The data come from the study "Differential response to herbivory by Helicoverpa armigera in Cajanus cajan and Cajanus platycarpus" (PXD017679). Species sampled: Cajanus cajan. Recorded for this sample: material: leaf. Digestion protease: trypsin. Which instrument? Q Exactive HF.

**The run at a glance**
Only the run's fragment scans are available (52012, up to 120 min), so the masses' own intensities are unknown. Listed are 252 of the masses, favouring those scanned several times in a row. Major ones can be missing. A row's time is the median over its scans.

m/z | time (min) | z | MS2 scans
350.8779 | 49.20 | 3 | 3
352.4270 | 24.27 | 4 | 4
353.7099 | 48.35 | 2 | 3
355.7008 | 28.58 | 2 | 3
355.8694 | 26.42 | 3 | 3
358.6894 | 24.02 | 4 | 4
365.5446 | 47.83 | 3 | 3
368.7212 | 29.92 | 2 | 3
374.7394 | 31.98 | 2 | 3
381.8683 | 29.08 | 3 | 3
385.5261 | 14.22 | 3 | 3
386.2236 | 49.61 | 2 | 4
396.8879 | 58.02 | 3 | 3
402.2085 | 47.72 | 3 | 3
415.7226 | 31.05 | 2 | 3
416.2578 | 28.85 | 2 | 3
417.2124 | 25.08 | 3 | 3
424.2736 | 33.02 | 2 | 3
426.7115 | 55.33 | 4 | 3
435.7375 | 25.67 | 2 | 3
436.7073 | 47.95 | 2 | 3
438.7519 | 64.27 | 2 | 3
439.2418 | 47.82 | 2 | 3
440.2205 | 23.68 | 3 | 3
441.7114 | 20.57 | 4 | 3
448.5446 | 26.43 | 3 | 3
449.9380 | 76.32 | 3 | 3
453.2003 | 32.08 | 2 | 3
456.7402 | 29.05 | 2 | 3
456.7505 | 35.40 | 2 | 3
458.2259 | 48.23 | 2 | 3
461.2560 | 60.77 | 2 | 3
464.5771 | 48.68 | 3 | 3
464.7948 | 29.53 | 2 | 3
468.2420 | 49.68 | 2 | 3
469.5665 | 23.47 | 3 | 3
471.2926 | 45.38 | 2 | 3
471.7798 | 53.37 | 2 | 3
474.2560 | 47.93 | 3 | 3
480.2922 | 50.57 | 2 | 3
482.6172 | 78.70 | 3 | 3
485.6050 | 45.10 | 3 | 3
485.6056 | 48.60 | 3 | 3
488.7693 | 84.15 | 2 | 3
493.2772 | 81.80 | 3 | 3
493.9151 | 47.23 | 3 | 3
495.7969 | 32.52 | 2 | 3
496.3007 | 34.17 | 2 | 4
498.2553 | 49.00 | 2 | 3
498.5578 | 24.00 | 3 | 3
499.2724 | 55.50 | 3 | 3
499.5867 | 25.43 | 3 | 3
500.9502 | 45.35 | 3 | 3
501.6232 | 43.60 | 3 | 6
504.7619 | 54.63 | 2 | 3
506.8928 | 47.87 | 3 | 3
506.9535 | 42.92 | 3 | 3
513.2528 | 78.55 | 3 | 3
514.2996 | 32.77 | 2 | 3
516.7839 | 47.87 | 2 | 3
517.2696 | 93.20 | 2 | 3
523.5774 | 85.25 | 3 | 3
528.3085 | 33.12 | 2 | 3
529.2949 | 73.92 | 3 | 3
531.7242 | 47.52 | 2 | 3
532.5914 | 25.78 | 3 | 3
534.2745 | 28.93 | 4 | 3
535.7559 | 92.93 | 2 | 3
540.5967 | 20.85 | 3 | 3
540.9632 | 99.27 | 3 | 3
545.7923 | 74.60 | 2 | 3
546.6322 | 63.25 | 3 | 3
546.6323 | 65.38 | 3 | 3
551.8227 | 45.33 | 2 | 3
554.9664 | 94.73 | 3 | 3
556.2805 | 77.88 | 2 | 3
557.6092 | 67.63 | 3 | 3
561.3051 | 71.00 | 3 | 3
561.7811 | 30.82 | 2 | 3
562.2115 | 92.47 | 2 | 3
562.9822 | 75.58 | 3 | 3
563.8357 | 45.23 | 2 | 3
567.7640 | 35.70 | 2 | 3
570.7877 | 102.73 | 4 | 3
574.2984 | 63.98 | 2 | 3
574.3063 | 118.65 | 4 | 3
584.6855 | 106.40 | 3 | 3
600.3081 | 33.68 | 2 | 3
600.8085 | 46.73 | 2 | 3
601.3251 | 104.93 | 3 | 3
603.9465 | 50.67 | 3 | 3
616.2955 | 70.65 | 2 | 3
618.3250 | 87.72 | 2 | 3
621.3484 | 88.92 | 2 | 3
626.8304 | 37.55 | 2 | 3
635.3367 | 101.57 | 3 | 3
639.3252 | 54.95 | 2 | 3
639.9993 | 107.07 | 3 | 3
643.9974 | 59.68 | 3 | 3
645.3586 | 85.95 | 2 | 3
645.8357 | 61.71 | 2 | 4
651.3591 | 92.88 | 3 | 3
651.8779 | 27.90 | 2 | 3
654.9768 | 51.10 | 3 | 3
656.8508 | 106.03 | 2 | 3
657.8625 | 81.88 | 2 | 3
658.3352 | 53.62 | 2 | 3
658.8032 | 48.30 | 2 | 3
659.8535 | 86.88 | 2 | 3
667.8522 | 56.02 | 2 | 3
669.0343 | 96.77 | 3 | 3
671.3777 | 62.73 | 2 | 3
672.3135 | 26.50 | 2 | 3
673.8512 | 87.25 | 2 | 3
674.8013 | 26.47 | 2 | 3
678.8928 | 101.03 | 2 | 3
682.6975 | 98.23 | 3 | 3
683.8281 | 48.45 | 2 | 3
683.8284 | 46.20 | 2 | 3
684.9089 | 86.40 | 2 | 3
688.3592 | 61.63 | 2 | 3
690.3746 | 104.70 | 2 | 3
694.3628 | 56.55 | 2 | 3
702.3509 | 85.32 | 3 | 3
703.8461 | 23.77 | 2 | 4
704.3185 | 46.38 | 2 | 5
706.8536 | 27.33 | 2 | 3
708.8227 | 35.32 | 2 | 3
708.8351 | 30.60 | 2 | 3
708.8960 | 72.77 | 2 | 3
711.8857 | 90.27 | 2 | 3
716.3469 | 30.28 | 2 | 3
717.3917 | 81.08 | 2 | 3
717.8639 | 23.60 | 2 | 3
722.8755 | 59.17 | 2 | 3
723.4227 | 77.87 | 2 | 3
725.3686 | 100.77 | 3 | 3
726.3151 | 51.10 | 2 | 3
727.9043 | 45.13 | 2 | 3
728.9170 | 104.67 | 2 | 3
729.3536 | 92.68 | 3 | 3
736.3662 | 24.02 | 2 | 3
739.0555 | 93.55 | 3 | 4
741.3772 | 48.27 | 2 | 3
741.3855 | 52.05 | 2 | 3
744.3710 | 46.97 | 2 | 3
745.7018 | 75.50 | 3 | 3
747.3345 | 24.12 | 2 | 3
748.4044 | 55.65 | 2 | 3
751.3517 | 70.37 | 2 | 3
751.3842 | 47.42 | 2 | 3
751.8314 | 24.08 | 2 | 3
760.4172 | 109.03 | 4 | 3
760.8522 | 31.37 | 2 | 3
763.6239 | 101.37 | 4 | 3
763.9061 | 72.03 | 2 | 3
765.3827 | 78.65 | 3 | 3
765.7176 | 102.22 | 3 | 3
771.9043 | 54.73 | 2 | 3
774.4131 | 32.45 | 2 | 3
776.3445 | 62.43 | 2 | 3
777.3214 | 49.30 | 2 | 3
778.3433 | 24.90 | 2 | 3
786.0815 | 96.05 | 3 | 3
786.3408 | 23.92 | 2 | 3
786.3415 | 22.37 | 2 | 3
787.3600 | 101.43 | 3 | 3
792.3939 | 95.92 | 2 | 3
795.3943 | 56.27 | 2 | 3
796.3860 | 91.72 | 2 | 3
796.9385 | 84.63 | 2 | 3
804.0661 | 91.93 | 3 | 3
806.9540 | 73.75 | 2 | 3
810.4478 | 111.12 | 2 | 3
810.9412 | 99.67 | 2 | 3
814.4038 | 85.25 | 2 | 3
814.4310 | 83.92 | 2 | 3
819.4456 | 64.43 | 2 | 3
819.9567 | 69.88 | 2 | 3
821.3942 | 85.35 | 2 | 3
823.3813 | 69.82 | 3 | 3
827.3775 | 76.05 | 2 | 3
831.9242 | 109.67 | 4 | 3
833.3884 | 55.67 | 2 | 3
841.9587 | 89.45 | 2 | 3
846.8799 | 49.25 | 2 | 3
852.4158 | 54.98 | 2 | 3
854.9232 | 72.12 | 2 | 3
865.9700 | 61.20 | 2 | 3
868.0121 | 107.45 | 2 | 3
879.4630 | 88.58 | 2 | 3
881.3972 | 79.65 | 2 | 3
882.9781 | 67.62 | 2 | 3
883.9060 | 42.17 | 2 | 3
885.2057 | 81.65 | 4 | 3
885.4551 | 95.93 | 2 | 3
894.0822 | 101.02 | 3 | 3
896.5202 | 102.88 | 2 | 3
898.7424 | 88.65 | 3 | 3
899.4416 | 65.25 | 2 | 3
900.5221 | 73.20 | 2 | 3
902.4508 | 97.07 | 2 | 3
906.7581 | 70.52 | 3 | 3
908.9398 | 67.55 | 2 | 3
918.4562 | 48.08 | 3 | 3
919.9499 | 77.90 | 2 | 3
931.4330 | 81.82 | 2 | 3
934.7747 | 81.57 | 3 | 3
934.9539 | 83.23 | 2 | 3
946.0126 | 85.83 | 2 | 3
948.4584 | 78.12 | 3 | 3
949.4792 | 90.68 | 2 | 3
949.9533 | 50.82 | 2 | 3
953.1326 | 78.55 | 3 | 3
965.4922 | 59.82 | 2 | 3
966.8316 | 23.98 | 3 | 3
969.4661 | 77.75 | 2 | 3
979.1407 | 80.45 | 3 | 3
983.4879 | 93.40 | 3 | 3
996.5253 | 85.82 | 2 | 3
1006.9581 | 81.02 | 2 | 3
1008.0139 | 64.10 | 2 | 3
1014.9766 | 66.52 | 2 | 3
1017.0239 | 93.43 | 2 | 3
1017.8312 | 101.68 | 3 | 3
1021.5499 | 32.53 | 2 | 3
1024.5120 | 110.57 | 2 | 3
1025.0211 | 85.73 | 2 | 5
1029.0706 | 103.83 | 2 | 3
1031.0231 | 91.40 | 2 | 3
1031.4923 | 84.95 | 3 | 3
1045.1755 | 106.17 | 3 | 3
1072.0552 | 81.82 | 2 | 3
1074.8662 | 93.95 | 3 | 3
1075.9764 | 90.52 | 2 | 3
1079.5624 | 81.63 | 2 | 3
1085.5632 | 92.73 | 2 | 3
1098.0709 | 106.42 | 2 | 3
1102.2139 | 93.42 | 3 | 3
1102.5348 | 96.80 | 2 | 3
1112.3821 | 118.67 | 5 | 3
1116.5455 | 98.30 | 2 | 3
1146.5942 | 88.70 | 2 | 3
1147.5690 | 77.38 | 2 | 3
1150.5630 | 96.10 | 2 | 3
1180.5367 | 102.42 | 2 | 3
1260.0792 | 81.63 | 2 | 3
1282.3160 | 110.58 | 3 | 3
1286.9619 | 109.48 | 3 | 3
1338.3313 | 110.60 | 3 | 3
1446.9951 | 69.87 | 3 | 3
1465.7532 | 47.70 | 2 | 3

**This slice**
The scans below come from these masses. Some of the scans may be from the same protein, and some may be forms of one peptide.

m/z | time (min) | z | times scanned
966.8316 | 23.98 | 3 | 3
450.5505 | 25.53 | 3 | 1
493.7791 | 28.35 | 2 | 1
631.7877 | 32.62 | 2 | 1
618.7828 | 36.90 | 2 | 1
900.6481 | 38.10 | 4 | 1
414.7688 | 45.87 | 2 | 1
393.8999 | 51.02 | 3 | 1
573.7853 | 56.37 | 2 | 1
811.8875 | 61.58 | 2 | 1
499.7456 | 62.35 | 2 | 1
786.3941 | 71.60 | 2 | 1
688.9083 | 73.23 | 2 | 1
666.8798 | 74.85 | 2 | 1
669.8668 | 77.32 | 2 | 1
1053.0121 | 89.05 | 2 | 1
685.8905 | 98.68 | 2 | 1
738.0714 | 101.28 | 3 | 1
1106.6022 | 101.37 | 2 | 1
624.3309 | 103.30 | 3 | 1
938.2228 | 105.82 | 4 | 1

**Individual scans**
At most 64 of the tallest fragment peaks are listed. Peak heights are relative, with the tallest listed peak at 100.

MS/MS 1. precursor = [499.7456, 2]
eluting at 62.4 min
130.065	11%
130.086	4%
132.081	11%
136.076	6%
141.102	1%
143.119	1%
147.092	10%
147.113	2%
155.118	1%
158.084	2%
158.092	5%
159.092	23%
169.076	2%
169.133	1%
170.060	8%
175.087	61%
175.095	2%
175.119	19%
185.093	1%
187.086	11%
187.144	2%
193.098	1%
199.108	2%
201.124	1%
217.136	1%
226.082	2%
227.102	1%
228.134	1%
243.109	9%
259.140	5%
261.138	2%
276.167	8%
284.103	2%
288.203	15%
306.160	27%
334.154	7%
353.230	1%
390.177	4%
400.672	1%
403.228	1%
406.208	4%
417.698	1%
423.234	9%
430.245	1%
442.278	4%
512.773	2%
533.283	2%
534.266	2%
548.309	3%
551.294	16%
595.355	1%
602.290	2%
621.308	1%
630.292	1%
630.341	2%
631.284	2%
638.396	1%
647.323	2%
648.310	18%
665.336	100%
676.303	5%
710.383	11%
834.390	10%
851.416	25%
Leading candidate: FWNQFTR (confidence 0.99)
Explained peaks: 665.336 = y(5); 306.160 = a(2); 851.416 = y(6); 159.092 = W immonium; 175.119 = y(1); 648.310 = y(5)-17; 551.294 = y(4); 834.390 = y(6)-17; 423.234 = y(3); 243.109 = NQ internal; 276.167 = y(2); 334.154 = b(2); 259.140 = y(2)-17; 158.092 = y(1)-17; 390.177 = NQF internal; 406.208 = y(3)-17; 534.266 = y(4)-17; 533.283 = y(4)-18; 647.323 = y(5)-18; 417.698 = y(6)-17^2

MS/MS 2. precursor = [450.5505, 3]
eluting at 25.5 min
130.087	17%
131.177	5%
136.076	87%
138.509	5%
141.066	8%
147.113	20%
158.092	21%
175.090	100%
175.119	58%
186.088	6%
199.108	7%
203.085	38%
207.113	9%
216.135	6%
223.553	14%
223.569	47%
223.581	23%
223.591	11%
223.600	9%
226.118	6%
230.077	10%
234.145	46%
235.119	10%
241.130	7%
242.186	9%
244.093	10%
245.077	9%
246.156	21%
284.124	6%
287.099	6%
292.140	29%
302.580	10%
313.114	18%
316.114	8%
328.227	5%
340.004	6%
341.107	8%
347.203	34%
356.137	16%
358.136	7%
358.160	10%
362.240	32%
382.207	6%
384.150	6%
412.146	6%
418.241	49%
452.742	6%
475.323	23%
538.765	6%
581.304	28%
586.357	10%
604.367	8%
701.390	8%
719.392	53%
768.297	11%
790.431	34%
Leading candidate: AMAGDNADEIKSK (confidence 0.99)
Explained peaks: 175.090 = a(2); 719.392 = y(6); 234.145 = y(2); 203.085 = b(2); 790.431 = y(7); 362.240 = y(3); 475.323 = y(4); 147.113 = y(1); 130.087 = y(1)-17; 244.093 = AGD internal; 586.357 = y(5)-18; 358.160 = DEI internal; 316.114 = ADE internal; 604.367 = y(5); 358.136 = AGDN internal; 287.099 = GDN internal; 538.765 = y(10)^2; 216.135 = y(2)-18; 452.742 = y(8)^2

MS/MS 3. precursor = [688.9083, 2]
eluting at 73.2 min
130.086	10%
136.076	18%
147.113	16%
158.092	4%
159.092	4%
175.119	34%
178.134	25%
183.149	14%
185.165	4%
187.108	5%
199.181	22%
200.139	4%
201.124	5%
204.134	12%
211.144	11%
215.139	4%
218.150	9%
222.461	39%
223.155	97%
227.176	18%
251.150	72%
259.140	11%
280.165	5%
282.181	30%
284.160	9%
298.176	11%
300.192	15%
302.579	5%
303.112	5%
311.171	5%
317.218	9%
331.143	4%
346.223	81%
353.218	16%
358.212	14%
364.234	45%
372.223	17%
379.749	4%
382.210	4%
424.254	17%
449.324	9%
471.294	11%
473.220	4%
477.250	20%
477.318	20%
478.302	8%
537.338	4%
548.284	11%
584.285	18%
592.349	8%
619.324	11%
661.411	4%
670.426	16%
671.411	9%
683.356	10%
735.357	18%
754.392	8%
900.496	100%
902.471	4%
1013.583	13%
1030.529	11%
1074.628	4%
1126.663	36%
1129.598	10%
Leading candidate: HILIPIAAAC(cam)VAK (confidence 0.99)
Explained peaks: 900.496 = y(9); 223.155 = a(2); 346.223 = b(3)-18; 251.150 = b(2); 364.234 = b(3); 1126.663 = y(11); 282.181 = PIA internal; 199.181 = IL-28 internal; 477.318 = b(4); 477.250 = y(4); 584.285 = PIAAAC(cam) internal; 227.176 = IL internal; 424.254 = PIAAA internal; 147.113 = y(1); 353.218 = PIAA internal; 300.192 = y(3)-17; 183.149 = IP-28 internal; 1013.583 = y(10); 211.144 = IP internal; 619.324 = y(6); 548.284 = y(5); 130.086 = y(1)-17; 218.150 = y(2); 317.218 = y(3); 449.324 = a(4); 303.112 = AAC(cam) internal; 201.124 = y(2)-17; 331.143 = AC(cam)V internal; 379.749 = b(7)^2; 200.139 = y(2)-18

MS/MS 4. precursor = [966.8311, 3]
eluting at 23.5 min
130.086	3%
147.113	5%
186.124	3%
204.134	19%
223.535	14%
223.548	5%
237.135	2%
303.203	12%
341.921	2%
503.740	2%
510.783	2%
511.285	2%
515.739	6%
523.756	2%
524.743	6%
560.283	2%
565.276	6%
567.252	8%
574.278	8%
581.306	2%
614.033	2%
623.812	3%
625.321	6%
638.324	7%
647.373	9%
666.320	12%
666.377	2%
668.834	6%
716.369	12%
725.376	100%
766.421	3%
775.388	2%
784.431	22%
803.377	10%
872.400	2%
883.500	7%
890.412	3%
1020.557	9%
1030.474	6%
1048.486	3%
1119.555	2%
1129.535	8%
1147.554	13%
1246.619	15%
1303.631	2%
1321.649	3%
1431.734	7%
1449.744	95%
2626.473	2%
Leading candidate: not identified

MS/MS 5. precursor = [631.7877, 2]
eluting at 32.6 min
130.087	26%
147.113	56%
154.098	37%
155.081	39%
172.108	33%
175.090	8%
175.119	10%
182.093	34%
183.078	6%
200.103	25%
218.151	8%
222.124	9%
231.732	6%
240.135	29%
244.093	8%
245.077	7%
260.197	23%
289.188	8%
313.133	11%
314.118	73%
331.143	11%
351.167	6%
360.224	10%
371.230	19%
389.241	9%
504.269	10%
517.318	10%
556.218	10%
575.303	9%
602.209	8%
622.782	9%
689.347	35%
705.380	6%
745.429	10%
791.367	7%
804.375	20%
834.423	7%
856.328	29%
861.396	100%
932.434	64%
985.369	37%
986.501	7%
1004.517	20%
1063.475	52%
Leading candidate: QAMAGDNADEIK (confidence 0.99)
Explained peaks: 861.396 = y(8); 314.118 = b(3)-17; 932.434 = y(9); 147.113 = y(1); 1063.475 = y(10); 985.369 = b(10)-18; 689.347 = y(6); 182.093 = b(2)-18; 172.108 = a(2); 856.328 = b(9)-18; 130.087 = y(1)-17; 200.103 = b(2); 260.197 = y(2); 804.375 = y(7); 371.230 = y(3)-18; 313.133 = b(3)-18; 331.143 = b(3); 504.269 = y(4); 556.218 = b(6)-18; 389.241 = y(3); 622.782 = p-18^2; 575.303 = y(5); 244.093 = AGD internal; 245.077 = DE internal; 183.078 = b(2)-17

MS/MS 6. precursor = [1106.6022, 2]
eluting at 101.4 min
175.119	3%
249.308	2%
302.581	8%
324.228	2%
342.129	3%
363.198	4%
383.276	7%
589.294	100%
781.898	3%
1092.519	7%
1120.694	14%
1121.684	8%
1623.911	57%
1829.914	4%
Leading candidate: LLRPWLLLDSSTIDPETSR (confidence 0.90)
Explained peaks: 589.294 = y(5); 1623.911 = b(14); 1120.694 = b(9); 1092.519 = y(10); 383.276 = b(3); 1829.914 = y(16); 363.198 = y(3); 175.119 = y(1); 342.129 = DPE internal

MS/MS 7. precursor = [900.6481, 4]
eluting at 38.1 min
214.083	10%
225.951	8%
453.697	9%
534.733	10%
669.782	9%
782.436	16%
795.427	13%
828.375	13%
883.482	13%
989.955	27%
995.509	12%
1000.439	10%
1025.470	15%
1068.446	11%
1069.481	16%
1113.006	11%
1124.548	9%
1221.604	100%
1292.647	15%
Leading candidate: IGQHMSGGSSGSSSGGSSAGGSQGGDQAPEAEYEEVKK via the M+2 peak (confidence 0.60)
Explained peaks: 1221.604 = y(10); 989.955 = y(19)^2; 1025.470 = y(20)^2; 1292.647 = y(11); 795.427 = y(6); 995.509 = y(8); 1068.446 = b(12)-18; 534.733 = b(12)-18^2; 1124.548 = y(9)

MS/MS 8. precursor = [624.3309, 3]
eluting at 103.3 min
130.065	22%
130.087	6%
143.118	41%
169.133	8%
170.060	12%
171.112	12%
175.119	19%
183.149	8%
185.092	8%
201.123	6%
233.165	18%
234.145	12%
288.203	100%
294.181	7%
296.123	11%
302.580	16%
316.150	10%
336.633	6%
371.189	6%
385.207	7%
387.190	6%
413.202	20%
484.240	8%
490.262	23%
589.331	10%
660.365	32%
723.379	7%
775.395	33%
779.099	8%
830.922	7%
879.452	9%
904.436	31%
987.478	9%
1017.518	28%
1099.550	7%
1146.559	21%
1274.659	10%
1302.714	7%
Leading candidate: IPSEVAKEIEDAVSDLR (confidence 0.99)
Explained peaks: 288.203 = y(2); 143.118 = VA-28 internal; 775.395 = y(7); 660.365 = y(6); 904.436 = y(8); 1017.518 = y(9); 490.262 = y(4); 1146.559 = y(10); 413.202 = PSEV internal; 175.119 = y(1); 171.112 = VA internal; 589.331 = y(5); 1274.659 = y(11); 316.150 = SEV internal; 879.452 = y(16)^2; 183.149 = a(2); 185.092 = PS internal; 484.240 = PSEVA internal; 830.922 = y(15)^2; 387.190 = SEVA internal

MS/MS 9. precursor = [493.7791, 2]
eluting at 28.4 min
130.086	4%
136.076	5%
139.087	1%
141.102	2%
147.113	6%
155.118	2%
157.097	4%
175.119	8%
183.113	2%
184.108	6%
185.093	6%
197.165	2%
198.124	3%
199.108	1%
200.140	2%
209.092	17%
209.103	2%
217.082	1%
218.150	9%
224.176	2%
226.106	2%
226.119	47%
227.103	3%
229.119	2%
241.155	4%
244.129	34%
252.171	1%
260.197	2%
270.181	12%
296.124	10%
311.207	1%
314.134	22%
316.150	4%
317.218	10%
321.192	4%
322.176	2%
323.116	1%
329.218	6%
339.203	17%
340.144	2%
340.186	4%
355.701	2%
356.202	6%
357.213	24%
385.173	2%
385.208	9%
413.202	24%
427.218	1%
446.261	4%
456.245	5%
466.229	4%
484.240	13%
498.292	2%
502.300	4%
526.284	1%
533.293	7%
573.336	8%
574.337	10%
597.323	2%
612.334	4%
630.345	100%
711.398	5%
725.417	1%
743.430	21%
Leading candidate: DKIPSEVAK (confidence 0.99)
Explained peaks: 630.345 = y(6); 226.119 = b(2)-18; 244.129 = b(2); 413.202 = PSEV internal; 357.213 = b(3); 314.134 = PSE internal; 743.430 = y(7); 339.203 = b(3)-18; 484.240 = PSEVA internal; 317.218 = y(3); 296.124 = PSE-18 internal; 385.208 = b(7)^2; 218.150 = y(2); 533.293 = y(5); 147.113 = y(1); 329.218 = a(3); 185.093 = PS internal; 612.334 = y(6)-18; 130.086 = y(1)-17; 316.150 = SEV internal; 446.261 = y(4); 340.186 = b(3)-17; 157.097 = PS-28 internal; 227.103 = b(2)-17; 200.140 = y(2)-18; 229.119 = EV internal; 725.417 = y(7)-18; 427.218 = IPSE internal; 217.082 = SE internal

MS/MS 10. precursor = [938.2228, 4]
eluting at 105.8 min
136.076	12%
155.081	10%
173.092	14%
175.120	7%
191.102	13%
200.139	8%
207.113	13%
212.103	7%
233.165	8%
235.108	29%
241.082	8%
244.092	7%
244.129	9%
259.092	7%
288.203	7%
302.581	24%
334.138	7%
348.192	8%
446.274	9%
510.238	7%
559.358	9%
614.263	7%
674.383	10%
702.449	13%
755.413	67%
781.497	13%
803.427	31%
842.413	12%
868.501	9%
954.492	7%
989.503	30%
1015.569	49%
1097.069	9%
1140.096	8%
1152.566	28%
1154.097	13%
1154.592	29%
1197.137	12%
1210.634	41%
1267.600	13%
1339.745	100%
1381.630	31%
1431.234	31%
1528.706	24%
Leading candidate: not identified

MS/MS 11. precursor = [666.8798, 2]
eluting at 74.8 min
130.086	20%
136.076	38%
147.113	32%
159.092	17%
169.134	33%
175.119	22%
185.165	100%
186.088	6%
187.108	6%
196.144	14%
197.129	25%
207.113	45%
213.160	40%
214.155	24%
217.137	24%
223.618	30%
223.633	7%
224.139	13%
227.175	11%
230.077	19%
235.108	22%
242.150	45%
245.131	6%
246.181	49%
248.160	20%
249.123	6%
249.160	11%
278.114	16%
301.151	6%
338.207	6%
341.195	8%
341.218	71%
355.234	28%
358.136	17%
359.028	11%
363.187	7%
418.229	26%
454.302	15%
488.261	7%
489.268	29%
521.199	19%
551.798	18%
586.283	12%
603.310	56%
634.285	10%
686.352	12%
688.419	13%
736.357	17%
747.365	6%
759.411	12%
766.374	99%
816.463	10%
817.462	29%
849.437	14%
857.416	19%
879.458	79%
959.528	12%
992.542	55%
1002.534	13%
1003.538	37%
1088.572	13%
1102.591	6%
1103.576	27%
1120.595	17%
Leading candidate: VIQLLYNAGDVK (confidence 0.99)
Explained peaks: 185.165 = a(2); 766.374 = y(7); 879.458 = y(8); 341.218 = b(3); 603.310 = y(6); 992.542 = y(9); 246.181 = y(2); 242.150 = IQ internal; 213.160 = b(2); 136.076 = Y immonium; 147.113 = y(1); 489.268 = y(5); 355.234 = IQL internal; 1103.576 = y(10)-17; 418.229 = y(4); 214.155 = IQ-28 internal; 130.086 = y(1)-17; 551.798 = y(10)-18^2; 1120.595 = y(10); 358.136 = NAGD internal; 278.114 = YN internal; 454.302 = b(4); 586.283 = y(6)-17; 227.175 = LL internal; 488.261 = y(9)-17^2; 186.088 = NA internal; 1102.591 = y(10)-18

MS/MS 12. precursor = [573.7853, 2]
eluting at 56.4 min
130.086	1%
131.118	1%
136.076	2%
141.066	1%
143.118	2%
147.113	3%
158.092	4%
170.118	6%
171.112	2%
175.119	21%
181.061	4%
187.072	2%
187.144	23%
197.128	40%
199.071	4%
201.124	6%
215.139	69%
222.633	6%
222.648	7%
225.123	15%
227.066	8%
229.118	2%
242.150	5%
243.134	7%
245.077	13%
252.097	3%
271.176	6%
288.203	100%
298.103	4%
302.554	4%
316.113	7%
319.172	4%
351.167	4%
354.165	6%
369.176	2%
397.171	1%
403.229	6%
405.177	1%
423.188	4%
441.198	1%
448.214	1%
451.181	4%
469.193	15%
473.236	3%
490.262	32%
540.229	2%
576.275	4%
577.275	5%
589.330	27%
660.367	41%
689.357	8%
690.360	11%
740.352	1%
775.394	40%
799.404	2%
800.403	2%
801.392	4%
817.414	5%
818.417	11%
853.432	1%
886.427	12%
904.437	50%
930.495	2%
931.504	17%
Compared with scan 8, the neutral mass is about 724.41 Da lighter. Recurring here: that scan's y(1), y(2), y(4), y(5), y(6), y(7) and y(8).
Leading candidate: EIEDAVSDLR (confidence 0.99)
Explained peaks: 288.203 = y(2); 215.139 = a(2); 904.437 = y(8); 660.367 = y(6); 775.394 = y(7); 490.262 = y(4); 589.330 = y(5); 175.119 = y(1); 225.123 = b(2)-18; 469.193 = b(4)-18; 245.077 = ED internal; 886.427 = y(8)-18; 227.066 = ED-18 internal; 243.134 = b(2); 316.113 = EDA internal; 354.165 = b(3)-18; 403.229 = y(3); 201.124 = DL-28 internal; 271.176 = y(2)-17; 158.092 = y(1)-17; 298.103 = EDA-18 internal; 473.236 = y(4)-17; 143.118 = AV-28 internal; 229.118 = DL internal; 187.072 = DA internal; 540.229 = b(5)-18; 171.112 = AV internal

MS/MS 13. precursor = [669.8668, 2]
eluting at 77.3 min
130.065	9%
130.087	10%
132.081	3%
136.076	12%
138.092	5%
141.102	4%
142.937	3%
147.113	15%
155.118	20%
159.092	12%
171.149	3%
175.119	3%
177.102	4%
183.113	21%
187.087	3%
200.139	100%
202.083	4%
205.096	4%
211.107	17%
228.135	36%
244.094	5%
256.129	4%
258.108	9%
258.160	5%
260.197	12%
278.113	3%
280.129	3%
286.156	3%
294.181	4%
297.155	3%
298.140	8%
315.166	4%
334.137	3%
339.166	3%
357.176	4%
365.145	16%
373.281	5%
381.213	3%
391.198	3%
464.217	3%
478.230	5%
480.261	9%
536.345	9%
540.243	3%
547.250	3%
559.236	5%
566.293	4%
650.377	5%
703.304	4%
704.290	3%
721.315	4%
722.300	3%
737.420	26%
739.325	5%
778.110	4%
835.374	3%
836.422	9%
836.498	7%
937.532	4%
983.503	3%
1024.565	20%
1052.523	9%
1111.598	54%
Leading candidate: NLSSTVSNYILK (confidence 0.99)
Explained peaks: 200.139 = a(2); 1111.598 = y(10); 228.135 = b(2); 737.420 = y(6); 1024.565 = y(9); 211.107 = b(2)-17; 365.145 = SNY internal; 147.113 = y(1); 136.076 = Y immonium; 260.197 = y(2); 130.087 = y(1)-17; 536.345 = y(4); 298.140 = b(3)-17; 373.281 = y(3); 478.230 = SNYI internal; 202.083 = SN internal; 315.166 = b(3); 937.532 = y(8); 464.217 = VSNY internal; 297.155 = b(3)-18; 278.113 = NY internal; 391.198 = NYI internal

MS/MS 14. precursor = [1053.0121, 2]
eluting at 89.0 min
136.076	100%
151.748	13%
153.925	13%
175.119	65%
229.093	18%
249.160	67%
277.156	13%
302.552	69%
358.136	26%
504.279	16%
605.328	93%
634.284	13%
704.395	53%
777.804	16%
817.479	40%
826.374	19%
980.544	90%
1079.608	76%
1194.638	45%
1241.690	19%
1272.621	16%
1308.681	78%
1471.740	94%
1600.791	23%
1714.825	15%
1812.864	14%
Leading candidate: YINNEYNDVYLVTTLDR (confidence 0.99)
Explained peaks: 136.076 = Y immonium; 1471.740 = y(12); 605.328 = y(5); 980.544 = y(8); 1308.681 = y(11); 1079.608 = y(9); 249.160 = a(2); 175.119 = y(1); 704.395 = y(6); 1194.638 = y(10); 817.479 = y(7); 358.136 = NNE internal; 1600.791 = y(13); 229.093 = NN internal; 504.279 = y(4); 1714.825 = y(14); 634.284 = b(5); 277.156 = b(2)

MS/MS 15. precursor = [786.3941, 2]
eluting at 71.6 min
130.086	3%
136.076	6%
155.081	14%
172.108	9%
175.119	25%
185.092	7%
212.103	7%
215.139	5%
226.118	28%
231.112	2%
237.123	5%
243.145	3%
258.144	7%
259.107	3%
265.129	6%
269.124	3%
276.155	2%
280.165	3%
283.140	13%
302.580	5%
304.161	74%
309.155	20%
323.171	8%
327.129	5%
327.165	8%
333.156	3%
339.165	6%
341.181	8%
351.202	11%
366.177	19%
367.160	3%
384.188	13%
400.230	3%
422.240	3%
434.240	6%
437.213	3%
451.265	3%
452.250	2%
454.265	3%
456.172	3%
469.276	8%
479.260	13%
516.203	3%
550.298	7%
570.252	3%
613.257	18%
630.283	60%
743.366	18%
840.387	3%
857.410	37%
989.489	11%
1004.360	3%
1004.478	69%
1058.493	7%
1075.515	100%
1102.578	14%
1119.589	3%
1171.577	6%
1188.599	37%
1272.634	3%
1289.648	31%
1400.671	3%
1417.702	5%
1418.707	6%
Leading candidate: GPQTLAFNLPNDER (confidence 0.99)
Explained peaks: 1075.515 = y(9); 304.161 = y(2); 1004.478 = y(8); 630.283 = y(5); 857.410 = y(7); 1188.599 = y(10); 1289.648 = y(11); 226.118 = PQ internal; 175.119 = y(1); 309.155 = PQT-18 internal; 366.177 = b(4)-18; 613.257 = y(5)-17; 743.366 = y(6); 155.081 = b(2); 384.188 = b(4); 283.140 = b(3); 479.260 = b(5)-18; 327.165 = PQT internal; 212.103 = PN internal; 550.298 = b(6)-18; 1058.493 = y(9)-17; 265.129 = b(3)-18; 1171.577 = y(10)-17; 1418.707 = y(12)+i; 215.139 = TL internal; 1417.702 = y(12); 327.129 = PND internal; 1400.671 = y(12)-17; 840.387 = y(7)-17; 333.156 = AFN internal; 456.172 = PNDE internal; 516.203 = y(4)-17; 367.160 = b(4)-17

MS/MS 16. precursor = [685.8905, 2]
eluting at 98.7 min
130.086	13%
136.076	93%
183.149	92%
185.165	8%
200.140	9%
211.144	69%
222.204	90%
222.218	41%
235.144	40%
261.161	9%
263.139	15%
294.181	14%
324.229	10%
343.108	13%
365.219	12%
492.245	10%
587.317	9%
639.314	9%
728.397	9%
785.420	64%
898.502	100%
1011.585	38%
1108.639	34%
Leading candidate: VYPLIGSYLAFK (confidence 0.99)
Explained peaks: 898.502 = y(8); 136.076 = Y immonium; 183.149 = PL-28 internal; 211.144 = PL internal; 785.420 = y(7); 235.144 = a(2); 1011.585 = y(9); 1108.639 = y(10); 263.139 = b(2); 294.181 = y(2); 130.086 = y(1)-17; 365.219 = y(3); 324.229 = PLI internal; 728.397 = y(6)

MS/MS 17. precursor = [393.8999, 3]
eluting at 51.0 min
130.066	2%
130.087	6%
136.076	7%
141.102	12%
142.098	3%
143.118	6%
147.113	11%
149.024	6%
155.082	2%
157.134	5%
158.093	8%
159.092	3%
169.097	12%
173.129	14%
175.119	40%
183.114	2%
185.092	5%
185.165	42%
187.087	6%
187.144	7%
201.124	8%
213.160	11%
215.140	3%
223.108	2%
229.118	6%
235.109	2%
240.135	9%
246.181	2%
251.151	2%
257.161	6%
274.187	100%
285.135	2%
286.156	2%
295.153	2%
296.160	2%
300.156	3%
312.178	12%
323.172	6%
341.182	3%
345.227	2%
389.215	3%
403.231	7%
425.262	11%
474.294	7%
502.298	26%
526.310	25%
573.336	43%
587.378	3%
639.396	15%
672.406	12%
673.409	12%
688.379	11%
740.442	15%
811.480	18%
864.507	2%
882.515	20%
Leading candidate: ISPAATITLHR (confidence 0.99)
Explained peaks: 175.119 = y(1); 526.310 = y(4); 882.515 = y(8); 811.480 = y(7); 639.396 = y(5); 740.442 = y(6); 173.129 = a(2); 312.178 = y(2); 425.262 = y(3); 240.135 = PAA internal; 158.093 = y(1)-17; 201.124 = b(2); 341.182 = PAAT internal; 864.507 = y(8)-18; 295.153 = y(2)-17; 183.114 = b(2)-18

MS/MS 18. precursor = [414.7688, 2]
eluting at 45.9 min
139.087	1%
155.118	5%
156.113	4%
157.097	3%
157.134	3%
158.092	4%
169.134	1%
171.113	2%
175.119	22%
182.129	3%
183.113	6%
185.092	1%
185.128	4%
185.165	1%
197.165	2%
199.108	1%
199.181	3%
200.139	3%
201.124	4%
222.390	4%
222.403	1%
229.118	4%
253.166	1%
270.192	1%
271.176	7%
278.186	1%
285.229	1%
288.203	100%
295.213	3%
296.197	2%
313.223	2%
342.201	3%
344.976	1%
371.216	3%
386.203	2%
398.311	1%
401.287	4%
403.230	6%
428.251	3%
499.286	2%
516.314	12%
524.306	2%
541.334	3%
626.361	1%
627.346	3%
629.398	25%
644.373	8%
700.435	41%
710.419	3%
Leading candidate: KALIDIR (confidence 0.99)
Explained peaks: 288.203 = y(2); 700.435 = y(6); 629.398 = y(5); 175.119 = y(1); 516.314 = y(4); 271.176 = y(2)-17; 183.113 = b(2)-17; 403.230 = y(3); 158.092 = y(1)-17; 201.124 = ID-28 internal; 229.118 = ID internal; 185.128 = AL internal; 295.213 = b(3)-18; 541.334 = b(5); 342.201 = LID internal; 182.129 = b(2)-18; 157.134 = AL-28 internal; 200.139 = b(2); 313.223 = b(3); 386.203 = y(3)-17; 296.197 = b(3)-17; 524.306 = b(5)-17; 499.286 = y(4)-17; 270.192 = y(2)-18; 285.229 = a(3)

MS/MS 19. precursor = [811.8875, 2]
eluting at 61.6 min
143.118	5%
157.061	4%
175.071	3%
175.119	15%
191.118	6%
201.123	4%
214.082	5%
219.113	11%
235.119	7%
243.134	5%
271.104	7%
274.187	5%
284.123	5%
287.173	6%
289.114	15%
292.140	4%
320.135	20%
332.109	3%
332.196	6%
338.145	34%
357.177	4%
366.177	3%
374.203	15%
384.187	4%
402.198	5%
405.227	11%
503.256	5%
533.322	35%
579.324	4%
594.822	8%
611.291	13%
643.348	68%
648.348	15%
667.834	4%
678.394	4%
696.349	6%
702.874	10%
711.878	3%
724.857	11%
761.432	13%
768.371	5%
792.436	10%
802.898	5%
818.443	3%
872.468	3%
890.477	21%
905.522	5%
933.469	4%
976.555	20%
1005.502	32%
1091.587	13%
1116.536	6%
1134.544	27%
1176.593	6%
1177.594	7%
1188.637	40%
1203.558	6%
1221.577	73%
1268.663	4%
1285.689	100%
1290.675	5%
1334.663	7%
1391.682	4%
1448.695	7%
Leading candidate: SSGGLSEDEIDKMVR (confidence 0.99)
Explained peaks: 1221.577 = y(10); 533.322 = y(4); 1005.502 = y(8); 1134.544 = y(9); 890.477 = y(7); 289.114 = b(4); 648.348 = y(5); 374.203 = a(5); 175.119 = y(1); 761.432 = y(6); 611.291 = y(10)^2; 724.857 = y(13)^2; 405.227 = y(3); 1448.695 = y(13); 271.104 = b(4)-18; 1334.663 = y(11); 1116.536 = y(9)-18; 1203.558 = y(10)-18; 696.349 = y(12)^2; 768.371 = y(14)^2; 402.198 = b(5); 503.256 = y(8)^2; 274.187 = y(2); 243.134 = EI internal; 214.082 = b(3)-18; 384.187 = b(5)-18; 1391.682 = y(12); 201.123 = LS internal; 667.834 = y(11)^2; 157.061 = b(2)-18; 332.109 = SED internal; 872.468 = y(7)-18; 175.071 = b(2)

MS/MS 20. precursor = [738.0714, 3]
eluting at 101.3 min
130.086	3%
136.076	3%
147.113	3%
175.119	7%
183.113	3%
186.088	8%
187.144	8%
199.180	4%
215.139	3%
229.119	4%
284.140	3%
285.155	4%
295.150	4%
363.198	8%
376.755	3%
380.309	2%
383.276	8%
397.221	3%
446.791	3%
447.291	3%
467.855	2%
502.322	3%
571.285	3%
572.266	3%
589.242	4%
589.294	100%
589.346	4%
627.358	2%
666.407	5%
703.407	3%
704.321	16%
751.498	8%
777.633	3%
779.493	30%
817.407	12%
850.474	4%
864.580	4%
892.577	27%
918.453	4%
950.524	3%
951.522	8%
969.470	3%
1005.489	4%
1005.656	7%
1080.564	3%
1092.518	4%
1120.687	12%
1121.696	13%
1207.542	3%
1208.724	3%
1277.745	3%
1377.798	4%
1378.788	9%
Same neutral mass as scan 6, at another charge and at about the same time. Recurring here: that scan's b(3), b(9), y(1), y(3), y(5) and y(10).
Leading candidate: LLRPWLLLDSSTIDPETSR (confidence 0.99)
Explained peaks: 589.294 = y(5); 779.493 = b(6); 892.577 = b(7); 704.321 = y(6); 1121.696 = b(9)+i; 817.407 = y(7); 1120.687 = b(9); 363.198 = y(3); 383.276 = b(3); 187.144 = TI-28 internal; 751.498 = a(6); 175.119 = y(1); 1005.656 = b(8); 666.407 = b(5); 1377.798 = b(12)-18; 229.119 = LD internal; 918.453 = y(8); 864.580 = a(7); 1092.518 = y(10); 199.180 = a(2); 1005.489 = y(9); 295.150 = y(5)^2; 215.139 = TI internal; 1207.542 = y(11); 284.140 = PW internal; 397.221 = PWL internal; 572.266 = y(5)-17; 447.291 = b(7)^2+i; 571.285 = y(5)-18; 446.791 = b(7)^2

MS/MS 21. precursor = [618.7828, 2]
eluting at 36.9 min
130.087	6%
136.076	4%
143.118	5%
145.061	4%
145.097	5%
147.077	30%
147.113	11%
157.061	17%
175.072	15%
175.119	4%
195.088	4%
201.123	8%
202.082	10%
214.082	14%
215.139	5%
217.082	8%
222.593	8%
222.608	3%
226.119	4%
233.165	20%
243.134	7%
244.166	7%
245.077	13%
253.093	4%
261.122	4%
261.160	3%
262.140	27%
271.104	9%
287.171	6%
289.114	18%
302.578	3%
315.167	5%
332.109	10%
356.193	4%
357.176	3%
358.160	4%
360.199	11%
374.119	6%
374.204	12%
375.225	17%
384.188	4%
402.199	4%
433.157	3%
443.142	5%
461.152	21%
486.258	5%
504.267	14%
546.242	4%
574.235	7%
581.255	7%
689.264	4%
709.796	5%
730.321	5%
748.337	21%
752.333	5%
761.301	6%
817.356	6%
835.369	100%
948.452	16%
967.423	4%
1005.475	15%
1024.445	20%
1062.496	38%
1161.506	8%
Against scan 19, this peptide measures about 386.21 Da lighter. The peaks in common include scan 19's b(2), b(4) and b(5). Moved by the same mass: that scan's y(4) to 147.113 (y(1) here), y(5) to 262.140 (y(2) here), y(6) to 375.225 (y(3) here), y(7) to 504.267 (y(4) here), y(9) to 748.337 (y(6) here).
Leading candidate: SSGGLSEDEIDK (confidence 0.99)
Explained peaks: 835.369 = y(7); 1062.496 = y(10); 147.077 = a(2); 262.140 = y(2); 748.337 = y(6); 461.152 = SEDE internal; 289.114 = b(4); 375.225 = y(3); 157.061 = b(2)-18; 948.452 = y(8); 175.072 = b(2); 1005.475 = y(9); 214.082 = b(3)-18; 504.267 = y(4); 245.077 = ED internal; 374.204 = a(5); 147.113 = y(1); 332.109 = SED internal; 202.082 = SGG internal; 271.104 = b(4)-18; 201.123 = LS internal; 217.082 = SE internal; 243.134 = EI internal; 817.356 = y(7)-18; 374.119 = EDE internal; 130.087 = y(1)-17; 215.139 = EI-28 internal; 486.258 = y(4)-18; 730.321 = y(6)-18; 315.167 = SGGL internal; 261.122 = a(4); 384.188 = b(5)-18; 402.199 = b(5); 358.160 = DEI internal; 145.061 = SG internal

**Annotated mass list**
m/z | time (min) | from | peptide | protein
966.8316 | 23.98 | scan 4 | no label | -
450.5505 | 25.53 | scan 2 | AMAGDNADEIKSK | Heat shock 70 kDa protein, mitochondrial (A0A151SQZ2)
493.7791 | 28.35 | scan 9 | DKIPSEVAK | Heat shock 70 kDa protein, mitochondrial (A0A151SQZ2)
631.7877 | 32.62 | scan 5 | QAMAGDNADEIK | Heat shock 70 kDa protein, mitochondrial (A0A151SQZ2)
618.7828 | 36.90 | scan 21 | SSGGLSEDEIDK | Heat shock 70 kDa protein, mitochondrial (A0A151SQZ2)
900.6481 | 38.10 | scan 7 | IGQHMSGGSSGSSSGGSSAGGSQGGDQAPEAEYEEVKK via the M+2 peak (uncertain) | Heat shock 70 kDa protein, mitochondrial (A0A151SQZ2), if the peptide is right
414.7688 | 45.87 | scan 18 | KALIDIR | Heat shock 70 kDa protein, mitochondrial (A0A151SQZ2)
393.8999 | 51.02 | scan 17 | ISPAATITLHR | Cytochrome P450 94A1 (A0A151SJ46)
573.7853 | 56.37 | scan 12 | EIEDAVSDLR | Heat shock 70 kDa protein, mitochondrial (A0A151SQZ2)
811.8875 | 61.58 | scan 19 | SSGGLSEDEIDKMVR | Heat shock 70 kDa protein, mitochondrial (A0A151SQZ2)
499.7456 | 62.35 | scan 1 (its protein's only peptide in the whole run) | FWNQFTR | Protein spinster isogeny 1 (A0A151TH68) (rests on one peptide)
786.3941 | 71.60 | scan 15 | GPQTLAFNLPNDER | Nudix hydrolase 3 (A0A151S974)
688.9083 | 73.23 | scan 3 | HILIPIAAAC(cam)VAK | Nudix hydrolase 3 (A0A151S974)
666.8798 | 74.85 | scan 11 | VIQLLYNAGDVK | Nudix hydrolase 3 (A0A151S974)
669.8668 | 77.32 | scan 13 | NLSSTVSNYILK | 3-hydroxyisobutyrate dehydrogenase (A0A151T609)
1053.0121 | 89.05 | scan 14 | YINNEYNDVYLVTTLDR | Nudix hydrolase 3 (A0A151S974)
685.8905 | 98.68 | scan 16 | VYPLIGSYLAFK | Cytochrome P450 94A1 (A0A151SJ46)
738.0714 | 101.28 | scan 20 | LLRPWLLLDSSTIDPETSR | 3-hydroxyisobutyrate dehydrogenase (A0A151T609)
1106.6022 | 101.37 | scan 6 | LLRPWLLLDSSTIDPETSR | 3-hydroxyisobutyrate dehydrogenase (A0A151T609)
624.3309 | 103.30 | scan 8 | IPSEVAKEIEDAVSDLR | Heat shock 70 kDa protein, mitochondrial (A0A151SQZ2)
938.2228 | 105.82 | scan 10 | no label | -

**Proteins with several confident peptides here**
- Scans 2, 5, 8, 9, 12, 18, 19 and 21: 8 peptides of Heat shock 70 kDa protein, mitochondrial (KK1_003471, A0A151SQZ2). These scans cover residues 552-566, 579-585 and 604-636 of its 684 residues. Scan 7 may belong here too.
- Scans 3, 11, 14 and 15: 4 peptides of Nudix hydrolase 3 (KK1_026874, A0A151S974). These scans cover residues 119-135, 476-501 and 523-535 of its 725 residues.
- Scans 6, 13 and 20: 2 peptides of 3-hydroxyisobutyrate dehydrogenase (KK1_017019, A0A151T609). These scans cover residues 137-167 of its 364 residues.
- Scans 16 and 17: 2 peptides of Cytochrome P450 94A1 (KK1_001003, A0A151SJ46). These scans cover residues 50-61 and 77-87 of its 518 residues.